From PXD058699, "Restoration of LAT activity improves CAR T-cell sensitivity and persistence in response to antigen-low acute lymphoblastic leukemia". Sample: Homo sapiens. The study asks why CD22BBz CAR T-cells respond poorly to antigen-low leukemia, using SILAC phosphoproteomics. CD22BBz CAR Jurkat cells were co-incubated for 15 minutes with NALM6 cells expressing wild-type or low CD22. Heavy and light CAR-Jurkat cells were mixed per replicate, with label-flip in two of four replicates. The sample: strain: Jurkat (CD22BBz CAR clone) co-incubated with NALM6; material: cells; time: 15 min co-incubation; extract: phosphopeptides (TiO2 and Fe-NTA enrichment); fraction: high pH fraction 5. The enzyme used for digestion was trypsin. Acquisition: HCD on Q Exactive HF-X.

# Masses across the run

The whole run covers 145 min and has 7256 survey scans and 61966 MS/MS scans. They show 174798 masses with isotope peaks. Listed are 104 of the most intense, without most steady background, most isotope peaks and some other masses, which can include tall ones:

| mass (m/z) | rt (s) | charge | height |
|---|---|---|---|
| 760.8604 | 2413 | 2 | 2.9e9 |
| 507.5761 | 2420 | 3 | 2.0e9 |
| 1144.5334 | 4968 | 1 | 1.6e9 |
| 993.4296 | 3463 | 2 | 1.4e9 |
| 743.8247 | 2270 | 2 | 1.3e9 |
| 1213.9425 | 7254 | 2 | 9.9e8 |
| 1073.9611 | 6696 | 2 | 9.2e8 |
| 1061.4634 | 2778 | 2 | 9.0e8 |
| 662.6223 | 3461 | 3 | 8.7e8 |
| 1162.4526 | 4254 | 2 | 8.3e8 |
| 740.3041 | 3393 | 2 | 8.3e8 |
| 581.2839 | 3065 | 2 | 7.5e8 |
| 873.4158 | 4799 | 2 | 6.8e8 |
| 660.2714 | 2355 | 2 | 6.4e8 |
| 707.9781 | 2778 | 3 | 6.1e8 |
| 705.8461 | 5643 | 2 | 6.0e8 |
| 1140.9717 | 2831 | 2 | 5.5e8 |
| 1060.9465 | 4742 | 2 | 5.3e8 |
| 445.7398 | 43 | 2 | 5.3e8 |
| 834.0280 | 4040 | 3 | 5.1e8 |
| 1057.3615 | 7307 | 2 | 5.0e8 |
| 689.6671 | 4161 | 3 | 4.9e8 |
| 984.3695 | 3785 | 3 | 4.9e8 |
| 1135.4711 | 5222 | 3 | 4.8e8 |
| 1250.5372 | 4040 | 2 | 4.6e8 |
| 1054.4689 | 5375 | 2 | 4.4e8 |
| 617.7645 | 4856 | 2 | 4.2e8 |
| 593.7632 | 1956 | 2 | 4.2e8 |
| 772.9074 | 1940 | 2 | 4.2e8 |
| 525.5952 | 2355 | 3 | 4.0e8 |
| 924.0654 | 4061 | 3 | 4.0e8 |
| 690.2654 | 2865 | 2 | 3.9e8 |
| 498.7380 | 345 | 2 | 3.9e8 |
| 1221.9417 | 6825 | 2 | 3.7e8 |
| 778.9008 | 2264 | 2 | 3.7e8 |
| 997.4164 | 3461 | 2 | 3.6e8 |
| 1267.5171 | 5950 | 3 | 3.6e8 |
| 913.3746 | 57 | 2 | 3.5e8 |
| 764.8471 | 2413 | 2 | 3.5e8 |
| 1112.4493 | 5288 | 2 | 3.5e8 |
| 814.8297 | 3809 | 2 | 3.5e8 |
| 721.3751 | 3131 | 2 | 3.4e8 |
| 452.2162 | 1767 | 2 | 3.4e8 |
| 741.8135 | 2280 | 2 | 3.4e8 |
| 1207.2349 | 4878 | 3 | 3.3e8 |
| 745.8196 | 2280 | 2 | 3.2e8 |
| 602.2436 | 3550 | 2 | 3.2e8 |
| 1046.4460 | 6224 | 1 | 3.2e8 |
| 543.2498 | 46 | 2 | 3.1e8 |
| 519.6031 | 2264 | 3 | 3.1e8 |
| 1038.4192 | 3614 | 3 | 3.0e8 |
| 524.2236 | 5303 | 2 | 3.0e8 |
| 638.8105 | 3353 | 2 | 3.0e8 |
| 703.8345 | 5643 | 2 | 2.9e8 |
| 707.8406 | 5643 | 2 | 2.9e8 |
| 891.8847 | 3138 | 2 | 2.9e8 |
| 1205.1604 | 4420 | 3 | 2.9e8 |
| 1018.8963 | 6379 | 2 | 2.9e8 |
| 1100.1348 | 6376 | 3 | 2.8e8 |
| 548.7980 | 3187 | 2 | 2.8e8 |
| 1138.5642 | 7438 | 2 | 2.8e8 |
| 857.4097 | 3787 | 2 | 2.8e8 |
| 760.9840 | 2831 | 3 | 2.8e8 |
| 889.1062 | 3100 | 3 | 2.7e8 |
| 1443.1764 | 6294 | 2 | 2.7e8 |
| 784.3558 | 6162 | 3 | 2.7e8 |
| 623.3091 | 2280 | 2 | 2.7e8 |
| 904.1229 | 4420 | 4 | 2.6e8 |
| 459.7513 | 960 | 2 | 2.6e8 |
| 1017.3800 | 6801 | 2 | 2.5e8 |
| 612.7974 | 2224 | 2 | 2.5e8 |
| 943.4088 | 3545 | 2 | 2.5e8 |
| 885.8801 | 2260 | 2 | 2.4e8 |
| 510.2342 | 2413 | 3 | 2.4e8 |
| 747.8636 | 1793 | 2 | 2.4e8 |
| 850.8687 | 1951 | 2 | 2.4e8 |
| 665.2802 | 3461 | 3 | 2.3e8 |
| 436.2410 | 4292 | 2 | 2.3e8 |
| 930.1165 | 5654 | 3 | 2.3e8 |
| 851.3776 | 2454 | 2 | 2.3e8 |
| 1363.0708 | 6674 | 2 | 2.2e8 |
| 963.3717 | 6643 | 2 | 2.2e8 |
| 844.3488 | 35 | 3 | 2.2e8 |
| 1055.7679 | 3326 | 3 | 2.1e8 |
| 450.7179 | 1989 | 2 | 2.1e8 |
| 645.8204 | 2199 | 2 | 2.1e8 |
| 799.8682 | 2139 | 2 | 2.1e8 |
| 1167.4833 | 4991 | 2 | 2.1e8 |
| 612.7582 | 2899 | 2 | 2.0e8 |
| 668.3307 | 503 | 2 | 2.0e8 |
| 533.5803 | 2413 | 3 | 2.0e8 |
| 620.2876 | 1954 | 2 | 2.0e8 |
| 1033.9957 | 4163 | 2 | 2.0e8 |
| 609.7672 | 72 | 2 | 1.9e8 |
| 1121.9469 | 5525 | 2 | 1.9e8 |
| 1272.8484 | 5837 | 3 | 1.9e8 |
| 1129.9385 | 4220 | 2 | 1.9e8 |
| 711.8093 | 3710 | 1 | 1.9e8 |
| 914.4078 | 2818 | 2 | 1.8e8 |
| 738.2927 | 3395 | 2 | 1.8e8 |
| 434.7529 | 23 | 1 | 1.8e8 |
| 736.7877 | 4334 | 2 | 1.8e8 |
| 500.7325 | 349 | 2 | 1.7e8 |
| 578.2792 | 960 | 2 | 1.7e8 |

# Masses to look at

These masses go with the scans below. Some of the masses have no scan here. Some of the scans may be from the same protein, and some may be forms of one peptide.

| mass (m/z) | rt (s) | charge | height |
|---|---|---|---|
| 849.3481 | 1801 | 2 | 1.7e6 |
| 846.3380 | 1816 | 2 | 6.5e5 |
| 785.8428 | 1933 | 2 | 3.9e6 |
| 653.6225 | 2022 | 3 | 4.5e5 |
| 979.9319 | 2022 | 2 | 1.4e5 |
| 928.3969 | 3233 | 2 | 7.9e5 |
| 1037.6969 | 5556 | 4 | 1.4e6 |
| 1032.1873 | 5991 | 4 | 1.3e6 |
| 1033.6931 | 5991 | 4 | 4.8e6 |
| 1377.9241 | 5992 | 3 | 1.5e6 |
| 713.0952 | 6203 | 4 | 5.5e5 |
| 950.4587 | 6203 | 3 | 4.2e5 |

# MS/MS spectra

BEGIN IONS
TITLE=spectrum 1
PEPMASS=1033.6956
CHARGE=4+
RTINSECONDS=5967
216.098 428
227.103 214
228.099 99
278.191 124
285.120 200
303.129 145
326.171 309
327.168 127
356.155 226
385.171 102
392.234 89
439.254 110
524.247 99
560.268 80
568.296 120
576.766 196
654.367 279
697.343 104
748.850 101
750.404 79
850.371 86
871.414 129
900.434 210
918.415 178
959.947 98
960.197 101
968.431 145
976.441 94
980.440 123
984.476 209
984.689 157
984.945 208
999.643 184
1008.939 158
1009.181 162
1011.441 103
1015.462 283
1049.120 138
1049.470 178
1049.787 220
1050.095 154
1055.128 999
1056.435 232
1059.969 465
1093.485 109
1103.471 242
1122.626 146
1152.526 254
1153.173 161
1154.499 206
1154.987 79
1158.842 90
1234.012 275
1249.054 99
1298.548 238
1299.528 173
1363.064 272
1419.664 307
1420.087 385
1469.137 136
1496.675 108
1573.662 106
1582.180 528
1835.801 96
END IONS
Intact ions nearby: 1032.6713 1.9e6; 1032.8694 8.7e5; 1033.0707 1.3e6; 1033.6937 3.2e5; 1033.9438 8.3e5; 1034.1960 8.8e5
Explained peaks: 278.19 (y2 +PR(+6)) | 392.23 (y3 +N) | 654.37 (y5 +YV) | 900.43 (y7 +MD) | 1015.46 (y8 +D) | 1152.53 (y9 +H) | 576.77 (y9^2+) | 1496.68 (y13) | 748.85 (y13^2+) | 1835.80 (y16 +HSD) | 918.42 (y16^2+) | 1011.44 (y18^2+ +AD) | 1059.97 (y19^2+ +P) | 1103.47 (y20^2+ +S) | 1234.01 (y22^2+ +C(cam)T) | 1298.55 (y23^2+ +E) | 1363.06 (y24^2+ +E) | 1469.14 (y26^2+ +VL) | 1582.18 (y28^2+ +PE) | 1055.13 (y28^3+) | 216.10 (b2 +SQ) | 303.13 (b3 +S) | 560.27 (b6 +ASV) | 1573.66 (y28-NH3^2+) | 285.12 (b3-H2O) | 356.16 (b4-H2O) | 871.41 (b9-H3PO4) | 227.10 (int PE) | 326.17 (int PEV) | 439.25 (int IPEV) | 568.30 (int PEVLE) | 697.34 (int PEVLEE)
ID: SQSASVES(ph)IPEVLEEC(cam)TSPADHSDSASVHDMDYVNPR(+6) (95%)
From: Golgi-specific brefeldin A-resistance guanine nucleotide exchange factor 1 (GBF1, Q92538)

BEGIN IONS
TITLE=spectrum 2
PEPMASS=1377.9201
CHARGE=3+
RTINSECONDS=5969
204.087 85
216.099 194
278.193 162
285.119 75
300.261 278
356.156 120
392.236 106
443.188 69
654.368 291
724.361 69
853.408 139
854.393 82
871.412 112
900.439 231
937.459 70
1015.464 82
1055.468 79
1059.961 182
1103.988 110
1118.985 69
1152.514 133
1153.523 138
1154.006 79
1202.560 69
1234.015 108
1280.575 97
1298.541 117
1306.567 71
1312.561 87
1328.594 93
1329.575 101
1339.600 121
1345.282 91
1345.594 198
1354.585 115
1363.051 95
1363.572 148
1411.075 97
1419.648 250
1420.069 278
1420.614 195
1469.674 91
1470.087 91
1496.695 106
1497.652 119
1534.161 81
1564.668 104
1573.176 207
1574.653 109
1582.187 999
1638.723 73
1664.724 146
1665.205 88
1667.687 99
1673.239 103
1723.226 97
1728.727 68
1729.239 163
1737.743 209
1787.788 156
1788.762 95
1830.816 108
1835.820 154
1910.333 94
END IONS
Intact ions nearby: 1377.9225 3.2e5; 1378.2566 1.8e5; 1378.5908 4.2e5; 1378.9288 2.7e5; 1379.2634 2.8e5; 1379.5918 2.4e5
Same neutral mass as scan 1, in a different charge state and at about the same time. Recurring here: scan 1's y9, y13, y16, y19^2+, y22^2+, y23^2+, y24^2+ and y28^2+.
Explained peaks: 278.19 (y2 +PR(+6)) | 392.24 (y3 +N) | 654.37 (y5 +YV) | 900.44 (y7 +MD) | 1015.46 (y8 +D) | 1152.51 (y9 +H) | 1496.70 (y13) | 1835.82 (y16 +HSD) | 1059.96 (y19^2+ +PAD) | 1154.01 (y21^2+ +TS) | 1234.02 (y22^2+ +C(cam)) | 1298.54 (y23^2+ +E) | 1363.05 (y24^2+ +E) | 1582.19 (y28^2+) | 1638.72 (y29^2+ +I) | 216.10 (b2 +SQ) | 1411.08 (y25-NH3^2+) | 1573.18 (y28-H2O^2+) | 1673.24 (y30-H3PO4^2+) | 1737.74 (y31-H3PO4^2+) | 1830.82 (y33-H3PO4^2+) | 285.12 (b3-H2O) | 356.16 (b4-H2O) | 443.19 (b5-H2O) | 871.41 (b9-H3PO4) | 1345.28 (precursor-H3PO4^3+) | 1153.52 (y9 isotope)
ID: SQSASVES(ph)IPEVLEEC(cam)TSPADHSDSASVHDMDYVNPR(+6) (90%); alternatively SQSAS(ph)VESIPEVLEEC(cam)TSPADHSDSASVHDMDYVNPR(+6) (5%)
From: Golgi-specific brefeldin A-resistance guanine nucleotide exchange factor 1 (GBF1, Q92538)

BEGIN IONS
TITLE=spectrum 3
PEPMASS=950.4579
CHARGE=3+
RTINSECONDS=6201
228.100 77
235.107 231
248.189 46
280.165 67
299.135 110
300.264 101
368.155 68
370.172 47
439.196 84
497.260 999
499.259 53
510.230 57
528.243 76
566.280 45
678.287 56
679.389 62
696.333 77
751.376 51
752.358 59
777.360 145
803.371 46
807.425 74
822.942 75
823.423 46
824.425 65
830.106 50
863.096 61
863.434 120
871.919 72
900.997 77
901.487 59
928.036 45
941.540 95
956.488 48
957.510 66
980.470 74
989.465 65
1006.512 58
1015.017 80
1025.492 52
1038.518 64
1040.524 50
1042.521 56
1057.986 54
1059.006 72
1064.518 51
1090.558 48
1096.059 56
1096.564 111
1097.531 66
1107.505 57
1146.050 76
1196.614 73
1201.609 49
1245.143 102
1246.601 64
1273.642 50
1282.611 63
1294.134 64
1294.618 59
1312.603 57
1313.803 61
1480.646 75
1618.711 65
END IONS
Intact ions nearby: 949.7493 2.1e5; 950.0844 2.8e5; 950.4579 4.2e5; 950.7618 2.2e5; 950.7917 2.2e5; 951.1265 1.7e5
Explained peaks: 248.19 (y2 +PK(+4)) | 777.36 (y6) | 1090.56 (y9 +SLL) | 871.92 (y14^2+) | 1006.51 (y17^2+ +LGV) | 1294.13 (y22^2+) | 863.10 (y22^3+) | 980.47 (b17^2+) | 679.39 (y6-H3PO4) | 957.51 (y17-H3PO4^2+) | 1096.56 (y19-H3PO4^2+) | 1196.61 (y21-H3PO4^2+) | 1245.14 (y22-H3PO4^2+) | 803.37 (b14-NH3^2+) | 235.11 (a2) | 863.43 (y22^3+ isotope)
ID: DFPSLYDLGVHQYSHSLLPQHS(ph)PK(+4) (90%)
From: Zinc finger protein 341 (ZNF341, Q9BYN7)

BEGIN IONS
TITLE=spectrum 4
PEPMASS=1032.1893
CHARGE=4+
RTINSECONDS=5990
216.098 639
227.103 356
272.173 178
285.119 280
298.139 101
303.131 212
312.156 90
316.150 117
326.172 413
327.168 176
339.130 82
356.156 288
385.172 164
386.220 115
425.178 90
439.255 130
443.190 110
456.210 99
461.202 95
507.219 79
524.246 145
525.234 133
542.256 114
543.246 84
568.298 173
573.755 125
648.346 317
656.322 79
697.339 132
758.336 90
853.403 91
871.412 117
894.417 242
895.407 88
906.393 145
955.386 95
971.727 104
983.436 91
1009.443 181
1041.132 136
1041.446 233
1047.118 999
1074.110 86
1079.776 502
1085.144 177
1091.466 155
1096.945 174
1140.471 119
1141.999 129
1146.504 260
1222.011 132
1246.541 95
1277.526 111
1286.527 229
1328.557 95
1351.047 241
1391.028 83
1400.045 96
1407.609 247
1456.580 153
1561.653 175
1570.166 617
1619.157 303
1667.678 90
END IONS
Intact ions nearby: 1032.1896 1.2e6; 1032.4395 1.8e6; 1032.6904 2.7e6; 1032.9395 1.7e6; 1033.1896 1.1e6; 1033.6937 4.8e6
Explained peaks: 272.17 (y2 +PR) | 386.22 (y3 +N) | 648.35 (y5 +YV) | 894.42 (y7 +MD) | 1009.44 (y8 +D) | 1146.50 (y9 +H) | 573.76 (y9^2+) | 955.39 (y16^2+) | 1096.95 (y19^2+ +PAD) | 1140.47 (y20^2+ +S) | 1400.05 (y24^2+) | 1456.58 (y25^2+ +L) | 1619.16 (y28^2+ +PEV) | 1079.78 (y28^3+) | 216.10 (b2 +SQ) | 303.13 (b3 +S) | 461.20 (b5 +AS) | 1667.68 (y14-H2O) | 906.39 (y16-H3PO4^2+) | 1091.47 (y20-H3PO4^2+) | 1142.00 (y21-H3PO4^2+) | 1222.01 (y22-H3PO4^2+) | 1286.53 (y23-H3PO4^2+) | 1351.05 (y24-H3PO4^2+) | 1391.03 (y24-H2O^2+) | 1407.61 (y25-H3PO4^2+) | 1561.65 (y27-H2O^2+) | 1570.17 (y28-H3PO4^2+) | 285.12 (b3-H2O) | 356.16 (b4-H2O) | 443.19 (b5-H2O) | 542.26 (b6-H2O) | 543.25 (b6-NH3) | 758.34 (b8-H2O) | 871.41 (b9-H2O) | 227.10 (int PE) | 298.14 (int SVE-H2O) | 316.15 (int SVE) | 326.17 (int PEV) | 439.26 (int IPEV) | 568.30 (int PEVLE) | 697.34 (int PEVLEE)
ID: SQSASVESIPEVLEEC(cam)TSPADHSDS(ph)ASVHDMDYVNPR (40%); alternatively SQSASVESIPEVLEEC(cam)TSPADHS(ph)DSASVHDMDYVNPR (35%); alternatively SQSASVESIPEVLEEC(cam)TSPADHSDSAS(ph)VHDMDYVNPR (25%)
From: Golgi-specific brefeldin A-resistance guanine nucleotide exchange factor 1 (GBF1, Q92538)

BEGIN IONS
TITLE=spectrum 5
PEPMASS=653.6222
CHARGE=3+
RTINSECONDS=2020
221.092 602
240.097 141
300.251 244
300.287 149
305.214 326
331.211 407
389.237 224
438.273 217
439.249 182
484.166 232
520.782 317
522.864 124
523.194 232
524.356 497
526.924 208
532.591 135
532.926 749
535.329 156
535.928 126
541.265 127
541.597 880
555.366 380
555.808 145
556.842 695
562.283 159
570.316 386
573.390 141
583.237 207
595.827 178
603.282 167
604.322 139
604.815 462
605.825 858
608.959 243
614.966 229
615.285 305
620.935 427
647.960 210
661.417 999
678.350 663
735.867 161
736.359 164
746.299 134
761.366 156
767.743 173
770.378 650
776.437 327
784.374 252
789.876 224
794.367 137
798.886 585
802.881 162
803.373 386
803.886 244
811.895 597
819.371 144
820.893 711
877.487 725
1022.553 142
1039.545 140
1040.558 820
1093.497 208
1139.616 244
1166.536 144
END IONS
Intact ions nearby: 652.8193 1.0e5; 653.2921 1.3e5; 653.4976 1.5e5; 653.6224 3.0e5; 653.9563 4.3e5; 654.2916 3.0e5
Explained peaks: 305.21 (y3 +PGK(+4)) | 524.36 (y5 +GR(+6)) | 661.42 (y6 +H) | 331.21 (y6^2+) | 776.44 (y7 +D) | 877.49 (y8 +T) | 439.25 (y8^2+) | 1040.56 (y9 +Y) | 520.78 (y9^2+) | 1139.62 (y10 +V) | 570.32 (y10^2+) | 678.35 (y12^2+ +SE) | 735.87 (y13^2+ +D) | 819.37 (y14^2+ +S(ph)) | 221.09 (b2 +GY) | 1022.55 (y9-H2O) | 770.38 (y14-H3PO4^2+) | 820.89 (y15-H3PO4^2+)
ID: GYTS(ph)DSEVYTDHGR(+6)PGK(+4) (98%)
From: Golgi-specific brefeldin A-resistance guanine nucleotide exchange factor 1 (GBF1, Q92538)

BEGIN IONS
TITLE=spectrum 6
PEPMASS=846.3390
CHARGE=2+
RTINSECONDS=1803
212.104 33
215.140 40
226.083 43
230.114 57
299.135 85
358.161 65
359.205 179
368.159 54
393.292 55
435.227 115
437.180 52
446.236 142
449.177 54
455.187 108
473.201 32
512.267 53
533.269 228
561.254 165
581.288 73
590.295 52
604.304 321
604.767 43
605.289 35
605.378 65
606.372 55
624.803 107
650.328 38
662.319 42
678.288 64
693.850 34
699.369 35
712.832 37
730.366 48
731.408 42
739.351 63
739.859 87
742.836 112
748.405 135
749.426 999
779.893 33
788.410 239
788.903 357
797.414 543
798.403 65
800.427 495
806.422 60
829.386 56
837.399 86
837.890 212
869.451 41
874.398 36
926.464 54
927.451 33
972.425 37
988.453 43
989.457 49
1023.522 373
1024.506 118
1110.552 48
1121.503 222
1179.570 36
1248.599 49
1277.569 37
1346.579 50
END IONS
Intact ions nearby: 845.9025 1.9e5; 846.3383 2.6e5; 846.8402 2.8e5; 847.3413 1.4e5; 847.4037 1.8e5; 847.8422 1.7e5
Explained peaks: 359.21 (y3 +PSR) | 446.24 (y4 +S) | 533.27 (y5 +S) | 604.30 (y6 +A) | 800.43 (y8 +PV) | 1121.50 (y11 +PGS(ph)) | 561.25 (y11^2+) | 604.77 (y12^2+ +S) | 230.11 (b3 +AAS) | 869.45 (y9-H3PO4) | 435.23 (y9-H3PO4^2+) | 926.46 (y10-H3PO4) | 1023.52 (y11-H3PO4) | 512.27 (y11-H3PO4^2+) | 1110.55 (y12-H3PO4) | 212.10 (b3-H2O) | 299.14 (b4-H3PO4) | 473.20 (b6-H3PO4)
ID: AASS(ph)SSPGS(ph)PVASSPSR (55%); alternatively AASSS(ph)SPGS(ph)PVASSPSR (40%)
From: Golgi-specific brefeldin A-resistance guanine nucleotide exchange factor 1 (GBF1, Q92538)

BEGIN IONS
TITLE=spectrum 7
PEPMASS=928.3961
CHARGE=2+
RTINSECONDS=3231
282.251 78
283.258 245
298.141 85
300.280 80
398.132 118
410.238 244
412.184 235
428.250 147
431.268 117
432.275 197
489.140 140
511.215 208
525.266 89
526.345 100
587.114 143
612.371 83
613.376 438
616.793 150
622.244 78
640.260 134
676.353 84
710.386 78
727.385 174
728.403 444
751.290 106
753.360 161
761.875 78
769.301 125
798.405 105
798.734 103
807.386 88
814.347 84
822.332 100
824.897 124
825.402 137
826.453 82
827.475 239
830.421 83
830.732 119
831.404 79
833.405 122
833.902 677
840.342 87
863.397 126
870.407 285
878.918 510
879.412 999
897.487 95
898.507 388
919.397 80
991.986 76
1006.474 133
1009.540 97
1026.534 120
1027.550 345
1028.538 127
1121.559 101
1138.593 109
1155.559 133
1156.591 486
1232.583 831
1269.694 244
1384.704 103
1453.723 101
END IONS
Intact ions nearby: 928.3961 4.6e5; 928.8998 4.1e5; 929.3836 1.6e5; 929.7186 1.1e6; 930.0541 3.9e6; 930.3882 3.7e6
Explained peaks: 283.26 (y2 +K(+4)K(+4)) | 526.35 (y5 +GAD) | 613.38 (y6 +S) | 728.40 (y7 +D) | 827.48 (y8 +V) | 898.51 (y9 +A) | 1027.55 (y10 +E) | 1156.59 (y11 +E) | 1384.70 (y13 +DL) | 587.11 (b5) | 710.39 (y7-H2O) | 1009.54 (y10-H2O) | 1453.72 (y14-H3PO4) | 807.39 (y15-H3PO4^2+) | 489.14 (b5-H3PO4) | 879.41 (precursor-H3PO4^2+) | 919.40 (precursor-H2O^2+)
ID: SGC(cam)S(ph)DLEEAVDSGADK(+4)K(+4) (70%); alternatively S(ph)GC(cam)SDLEEAVDSGADK(+4)K(+4) (25%)
From: Golgi-specific brefeldin A-resistance guanine nucleotide exchange factor 1 (GBF1, Q92538)

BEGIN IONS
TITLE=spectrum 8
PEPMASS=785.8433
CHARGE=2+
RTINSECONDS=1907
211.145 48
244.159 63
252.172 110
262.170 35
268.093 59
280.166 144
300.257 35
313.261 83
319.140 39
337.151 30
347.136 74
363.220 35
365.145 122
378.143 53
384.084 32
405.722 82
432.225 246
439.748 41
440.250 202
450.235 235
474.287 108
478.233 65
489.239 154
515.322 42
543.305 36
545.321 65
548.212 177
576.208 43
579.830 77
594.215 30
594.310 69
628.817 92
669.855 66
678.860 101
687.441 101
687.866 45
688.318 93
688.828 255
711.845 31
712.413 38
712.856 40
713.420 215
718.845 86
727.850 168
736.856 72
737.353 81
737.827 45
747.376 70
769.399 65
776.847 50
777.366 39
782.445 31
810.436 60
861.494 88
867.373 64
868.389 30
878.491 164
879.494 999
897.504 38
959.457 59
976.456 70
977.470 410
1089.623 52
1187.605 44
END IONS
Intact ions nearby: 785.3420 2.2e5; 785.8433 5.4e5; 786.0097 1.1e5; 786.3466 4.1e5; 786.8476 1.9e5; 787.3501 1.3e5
Explained peaks: none
ID: unassigned

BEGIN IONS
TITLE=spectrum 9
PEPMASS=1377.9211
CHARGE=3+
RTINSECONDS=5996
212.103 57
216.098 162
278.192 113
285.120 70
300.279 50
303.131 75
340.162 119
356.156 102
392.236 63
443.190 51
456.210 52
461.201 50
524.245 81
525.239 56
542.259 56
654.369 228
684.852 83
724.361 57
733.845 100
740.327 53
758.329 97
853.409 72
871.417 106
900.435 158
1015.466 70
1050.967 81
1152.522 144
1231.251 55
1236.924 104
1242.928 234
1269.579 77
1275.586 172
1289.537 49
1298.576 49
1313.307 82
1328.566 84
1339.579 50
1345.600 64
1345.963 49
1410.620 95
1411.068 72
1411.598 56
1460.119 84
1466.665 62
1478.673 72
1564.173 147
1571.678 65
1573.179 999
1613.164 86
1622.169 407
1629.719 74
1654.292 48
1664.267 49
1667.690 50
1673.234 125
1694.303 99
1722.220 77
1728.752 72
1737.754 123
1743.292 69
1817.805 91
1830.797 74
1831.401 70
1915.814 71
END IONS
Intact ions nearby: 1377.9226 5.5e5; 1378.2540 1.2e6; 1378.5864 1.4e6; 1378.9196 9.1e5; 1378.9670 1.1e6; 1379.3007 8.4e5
The same precursor as scan 2 and at about the same time. A modification may sit on another residue here, which would move the fragments between the two sites. Recurring here: that scan's b2, y2, y3, y5, y7, y8 and y9.
Explained peaks: 278.19 (y2 +PR(+6)) | 392.24 (y3 +N) | 654.37 (y5 +YV) | 900.44 (y7 +MD) | 1015.47 (y8 +D) | 1152.52 (y9 +H) | 1622.17 (y28^2+) | 1722.22 (y30^2+ +SI) | 216.10 (b2 +SQ) | 303.13 (b3 +S) | 461.20 (b5 +AS) | 1478.67 (y13-H3PO4) | 1817.81 (y16-H3PO4) | 1050.97 (y19-H3PO4^2+) | 1289.54 (y23-H3PO4^2+) | 1573.18 (y28-H3PO4^2+) | 1613.16 (y28-H2O^2+) | 1629.72 (y29-H3PO4^2+) | 1673.23 (y30-H3PO4^2+) | 1737.75 (y31-H3PO4^2+) | 285.12 (b3-H2O) | 356.16 (b4-H2O) | 443.19 (b5-H2O) | 542.26 (b6-H2O) | 758.33 (b8-H2O) | 871.42 (b9-H2O) | 212.10 (int NP)
ID: SQSASVESIPEVLEEC(cam)TSPADHSDSAS(ph)VHDMDYVNPR(+6) (50%); alternatively SQSASVESIPEVLEEC(cam)TSPADHSDS(ph)ASVHDMDYVNPR(+6) (40%); alternatively SQSASVESIPEVLEEC(cam)TSPADHS(ph)DSASVHDMDYVNPR(+6) (10%)
From: Golgi-specific brefeldin A-resistance guanine nucleotide exchange factor 1 (GBF1, Q92538)

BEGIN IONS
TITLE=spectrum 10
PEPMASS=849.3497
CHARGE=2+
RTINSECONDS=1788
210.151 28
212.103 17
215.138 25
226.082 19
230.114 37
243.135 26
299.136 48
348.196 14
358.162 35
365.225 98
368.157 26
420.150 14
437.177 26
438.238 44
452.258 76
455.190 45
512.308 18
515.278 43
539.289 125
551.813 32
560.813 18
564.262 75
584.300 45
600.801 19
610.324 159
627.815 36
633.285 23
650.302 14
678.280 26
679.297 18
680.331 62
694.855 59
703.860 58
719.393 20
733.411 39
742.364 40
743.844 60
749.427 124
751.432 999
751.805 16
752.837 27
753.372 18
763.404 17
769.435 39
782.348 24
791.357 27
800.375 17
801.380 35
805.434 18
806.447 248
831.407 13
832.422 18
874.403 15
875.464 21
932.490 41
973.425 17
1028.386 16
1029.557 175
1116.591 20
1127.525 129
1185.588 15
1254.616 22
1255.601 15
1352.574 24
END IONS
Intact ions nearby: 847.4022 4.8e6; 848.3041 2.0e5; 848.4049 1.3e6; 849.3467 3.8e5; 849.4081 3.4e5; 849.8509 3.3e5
Explained peaks: 365.23 (y3 +PSR(+6)) | 452.26 (y4 +S) | 539.29 (y5 +S) | 610.32 (y6 +A) | 806.45 (y8 +PV) | 1127.53 (y11 +PGS(ph)) | 564.26 (y11^2+) | 230.11 (b3 +AAS) | 348.20 (y3-NH3) | 875.46 (y9-H3PO4) | 438.24 (y9-H3PO4^2+) | 932.49 (y10-H3PO4) | 515.28 (y11-H3PO4^2+) | 212.10 (b3-H2O) | 299.14 (b4-H3PO4)
ID: AASS(ph)SSPGS(ph)PVASSPSR(+6) (60%); alternatively AASSS(ph)SPGS(ph)PVASSPSR(+6) (15%); alternatively AASSSS(ph)PGS(ph)PVASSPSR(+6) (10%); alternatively AAS(ph)SSSPGS(ph)PVASSPSR(+6) (10%)
From: Golgi-specific brefeldin A-resistance guanine nucleotide exchange factor 1 (GBF1, Q92538)

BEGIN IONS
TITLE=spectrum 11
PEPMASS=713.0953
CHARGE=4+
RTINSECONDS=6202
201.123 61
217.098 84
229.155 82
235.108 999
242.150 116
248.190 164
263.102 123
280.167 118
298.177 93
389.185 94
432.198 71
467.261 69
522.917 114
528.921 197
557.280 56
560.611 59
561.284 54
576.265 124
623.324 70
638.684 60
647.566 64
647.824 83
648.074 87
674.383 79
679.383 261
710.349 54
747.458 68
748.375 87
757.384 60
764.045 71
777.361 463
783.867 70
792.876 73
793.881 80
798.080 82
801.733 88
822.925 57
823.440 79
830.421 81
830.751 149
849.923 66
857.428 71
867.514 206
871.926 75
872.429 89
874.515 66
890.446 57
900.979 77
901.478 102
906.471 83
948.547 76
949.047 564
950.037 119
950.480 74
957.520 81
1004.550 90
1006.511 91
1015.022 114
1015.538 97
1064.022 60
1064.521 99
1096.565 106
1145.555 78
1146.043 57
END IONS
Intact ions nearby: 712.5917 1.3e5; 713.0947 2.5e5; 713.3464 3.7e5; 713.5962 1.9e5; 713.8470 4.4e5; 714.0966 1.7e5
Same neutral mass as scan 3, in a different charge state and at about the same time. Shared peaks include that scan's y2, y6, y14^2+ and y17^2+.
Explained peaks: 248.19 (y2 +PK(+4)) | 777.36 (y6) | 389.19 (y6^2+) | 890.45 (y7 +L) | 871.93 (y14^2+) | 1006.51 (y17^2+ +LGV) | 1064.02 (y18^2+ +D) | 1145.56 (y19^2+ +Y) | 764.05 (y19^3+) | 801.73 (y20^3+ +L) | 830.75 (y21^3+ +S) | 263.10 (b2 +DF) | 679.38 (y6-H3PO4) | 872.43 (y7-H2O) | 822.93 (y14-H3PO4^2+) | 900.98 (y16-H3PO4^2+) | 957.52 (y17-H3PO4^2+) | 1096.57 (y19-H3PO4^2+) | 235.11 (a2) | 201.12 (int SL) | 280.17 (int PSL-H2O) | 298.18 (int PSL) | 576.27 (int PSLYD) | 901.48 (y16-H3PO4^2+ isotope) | 1064.52 (y18^2+ isotope)
ID: DFPSLYDLGVHQYSHSLLPQHS(ph)PK(+4) (90%)
From: Zinc finger protein 341 (ZNF341, Q9BYN7)

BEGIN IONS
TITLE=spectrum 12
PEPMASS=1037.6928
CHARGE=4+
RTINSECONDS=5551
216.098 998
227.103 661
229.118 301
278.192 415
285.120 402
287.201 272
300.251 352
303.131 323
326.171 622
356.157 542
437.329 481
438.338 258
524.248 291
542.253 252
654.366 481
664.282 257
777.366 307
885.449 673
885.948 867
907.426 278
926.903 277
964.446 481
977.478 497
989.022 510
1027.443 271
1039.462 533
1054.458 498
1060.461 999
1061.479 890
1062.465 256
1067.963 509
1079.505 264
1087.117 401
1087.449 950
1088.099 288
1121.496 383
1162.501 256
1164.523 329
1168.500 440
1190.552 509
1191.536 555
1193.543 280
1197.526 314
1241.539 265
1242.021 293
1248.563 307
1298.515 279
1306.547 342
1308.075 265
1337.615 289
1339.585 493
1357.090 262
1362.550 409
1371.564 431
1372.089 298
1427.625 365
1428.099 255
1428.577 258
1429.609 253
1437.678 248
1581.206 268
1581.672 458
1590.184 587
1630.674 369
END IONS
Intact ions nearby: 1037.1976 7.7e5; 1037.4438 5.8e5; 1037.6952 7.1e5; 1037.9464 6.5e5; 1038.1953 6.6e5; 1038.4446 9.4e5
Compared with scan 1, the neutral mass is about 15.99 Da heavier. Recurring here: that scan's b2, b3, y2 and y5. Shifted by that mass, divided by the ion's charge: scan 1's y19^2+ to 1067.96, y22^2+ to 1242.02, y23^2+ to 1306.55, y28^2+ to 1590.18, y28^3+ to 1060.46.
Explained peaks: 278.19 (y2 +PR(+6)) | 654.37 (y5 +YVN) | 1067.96 (y19^2+) | 1242.02 (y22^2+ +C(cam)TS) | 1306.55 (y23^2+ +E) | 1590.18 (y28^2+) | 1060.46 (y28^3+) | 216.10 (b2 +SQ) | 303.13 (b3 +S) | 1362.55 (y24-NH3^2+) | 1581.67 (y28-NH3^2+) | 285.12 (b3-H2O) | 356.16 (b4-H2O) | 542.25 (b6-H2O) | 326.17 (int PEV)
ID: SQSASVES(ph)IPEVLEEC(cam)TSPADHSDSASVHDM(ox)DYVNPR(+6) (50%); alternatively SQSAS(ph)VESIPEVLEEC(cam)TSPADHSDSASVHDM(ox)DYVNPR(+6) (20%); alternatively SQS(ph)ASVESIPEVLEEC(cam)TSPADHSDSASVHDM(ox)DYVNPR(+6) (15%)
From: Golgi-specific brefeldin A-resistance guanine nucleotide exchange factor 1 (GBF1, Q92538)

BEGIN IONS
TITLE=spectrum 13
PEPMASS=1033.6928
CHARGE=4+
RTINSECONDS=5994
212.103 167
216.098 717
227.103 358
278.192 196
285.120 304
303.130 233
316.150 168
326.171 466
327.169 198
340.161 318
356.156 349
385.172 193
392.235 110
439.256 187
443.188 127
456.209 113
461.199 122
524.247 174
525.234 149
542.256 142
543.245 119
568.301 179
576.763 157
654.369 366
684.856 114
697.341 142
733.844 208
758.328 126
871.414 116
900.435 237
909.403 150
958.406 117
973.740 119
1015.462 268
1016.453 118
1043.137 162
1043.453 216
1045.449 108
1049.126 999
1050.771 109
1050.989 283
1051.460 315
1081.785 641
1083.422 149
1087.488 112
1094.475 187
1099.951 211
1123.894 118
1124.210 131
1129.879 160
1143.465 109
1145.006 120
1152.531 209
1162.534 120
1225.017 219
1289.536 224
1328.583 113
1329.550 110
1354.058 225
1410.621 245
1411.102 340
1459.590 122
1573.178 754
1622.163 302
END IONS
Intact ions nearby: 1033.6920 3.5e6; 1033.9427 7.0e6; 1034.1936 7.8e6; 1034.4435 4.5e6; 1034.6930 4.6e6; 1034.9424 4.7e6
Explained peaks: 278.19 (y2 +PR(+6)) | 392.24 (y3 +N) | 654.37 (y5 +YV) | 900.44 (y7 +MD) | 1015.46 (y8 +D) | 1152.53 (y9 +H) | 576.76 (y9^2+) | 1099.95 (y19^2+) | 1143.47 (y20^2+ +S) | 1459.59 (y25^2+) | 1622.16 (y28^2+ +PEV) | 1081.79 (y28^3+) | 216.10 (b2 +SQ) | 303.13 (b3 +S) | 461.20 (b5 +AS) | 909.40 (y16-H3PO4^2+) | 1094.48 (y20-H3PO4^2+) | 1145.01 (y21-H3PO4^2+) | 1225.02 (y22-H3PO4^2+) | 1289.54 (y23-H3PO4^2+) | 1354.06 (y24-H3PO4^2+) | 1573.18 (y28-H3PO4^2+) | 285.12 (b3-H2O) | 356.16 (b4-H2O) | 443.19 (b5-H2O) | 542.26 (b6-H2O) | 543.25 (b6-NH3) | 758.33 (b8-H2O) | 871.41 (b9-H2O) | 212.10 (int NP) | 227.10 (int PE) | 316.15 (int SVE) | 326.17 (int PEV) | 439.26 (int IPEV) | 568.30 (int PEVLE) | 697.34 (int PEVLEE)
ID: SQSASVESIPEVLEEC(cam)TSPADHSDS(ph)ASVHDMDYVNPR(+6) (40%); alternatively SQSASVESIPEVLEEC(cam)TSPADHS(ph)DSASVHDMDYVNPR(+6) (35%); alternatively SQSASVESIPEVLEEC(cam)TSPADHSDSAS(ph)VHDMDYVNPR(+6) (25%)
From: Golgi-specific brefeldin A-resistance guanine nucleotide exchange factor 1 (GBF1, Q92538)

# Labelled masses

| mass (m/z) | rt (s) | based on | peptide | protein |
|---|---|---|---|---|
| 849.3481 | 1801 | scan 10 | AASS(ph)SSPGS(ph)PVASSPSR(+6) (site uncertain) | GBF1 |
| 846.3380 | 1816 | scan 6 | AASS(ph)SSPGS(ph)PVASSPSR (site uncertain) | GBF1 |
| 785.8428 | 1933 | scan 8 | unassigned | - |
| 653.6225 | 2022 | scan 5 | GYTS(ph)DSEVYTDHGR(+6)PGK(+4) | GBF1 |
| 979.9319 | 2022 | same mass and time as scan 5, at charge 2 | GYTS(ph)DSEVYTDHGR(+6)PGK(+4) | GBF1 |
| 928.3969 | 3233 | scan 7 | SGC(cam)S(ph)DLEEAVDSGADK(+4)K(+4) (site uncertain) | GBF1 |
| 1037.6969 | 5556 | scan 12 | SQSASVES(ph)IPEVLEEC(cam)TSPADHSDSASVHDM(ox)DYVNPR(+6) (site uncertain) | GBF1 |
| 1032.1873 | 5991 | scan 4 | SQSASVESIPEVLEEC(cam)TSPADHSDS(ph)ASVHDMDYVNPR (site uncertain) | GBF1 |
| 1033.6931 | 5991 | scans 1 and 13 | SQSASVES(ph)IPEVLEEC(cam)TSPADHSDSASVHDMDYVNPR(+6) | GBF1 |
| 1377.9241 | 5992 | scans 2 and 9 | SQSASVES(ph)IPEVLEEC(cam)TSPADHSDSASVHDMDYVNPR(+6) (site uncertain) | GBF1 |
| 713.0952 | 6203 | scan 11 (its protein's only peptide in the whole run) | DFPSLYDLGVHQYSHSLLPQHS(ph)PK(+4) | ZNF341 (rests on one peptide) |
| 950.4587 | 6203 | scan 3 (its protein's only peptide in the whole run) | DFPSLYDLGVHQYSHSLLPQHS(ph)PK(+4) | ZNF341 (rests on one peptide) |

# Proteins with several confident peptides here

- Scans 1, 2, 4, 5, 6, 7, 9, 10, 12 and 13: 4 peptides of Golgi-specific brefeldin A-resistance guanine nucleotide exchange factor 1 (GBF1, Q92538). These scans cover residues 346-382, 660-676, 1316-1332 and 1777-1793 of its 1860 residues.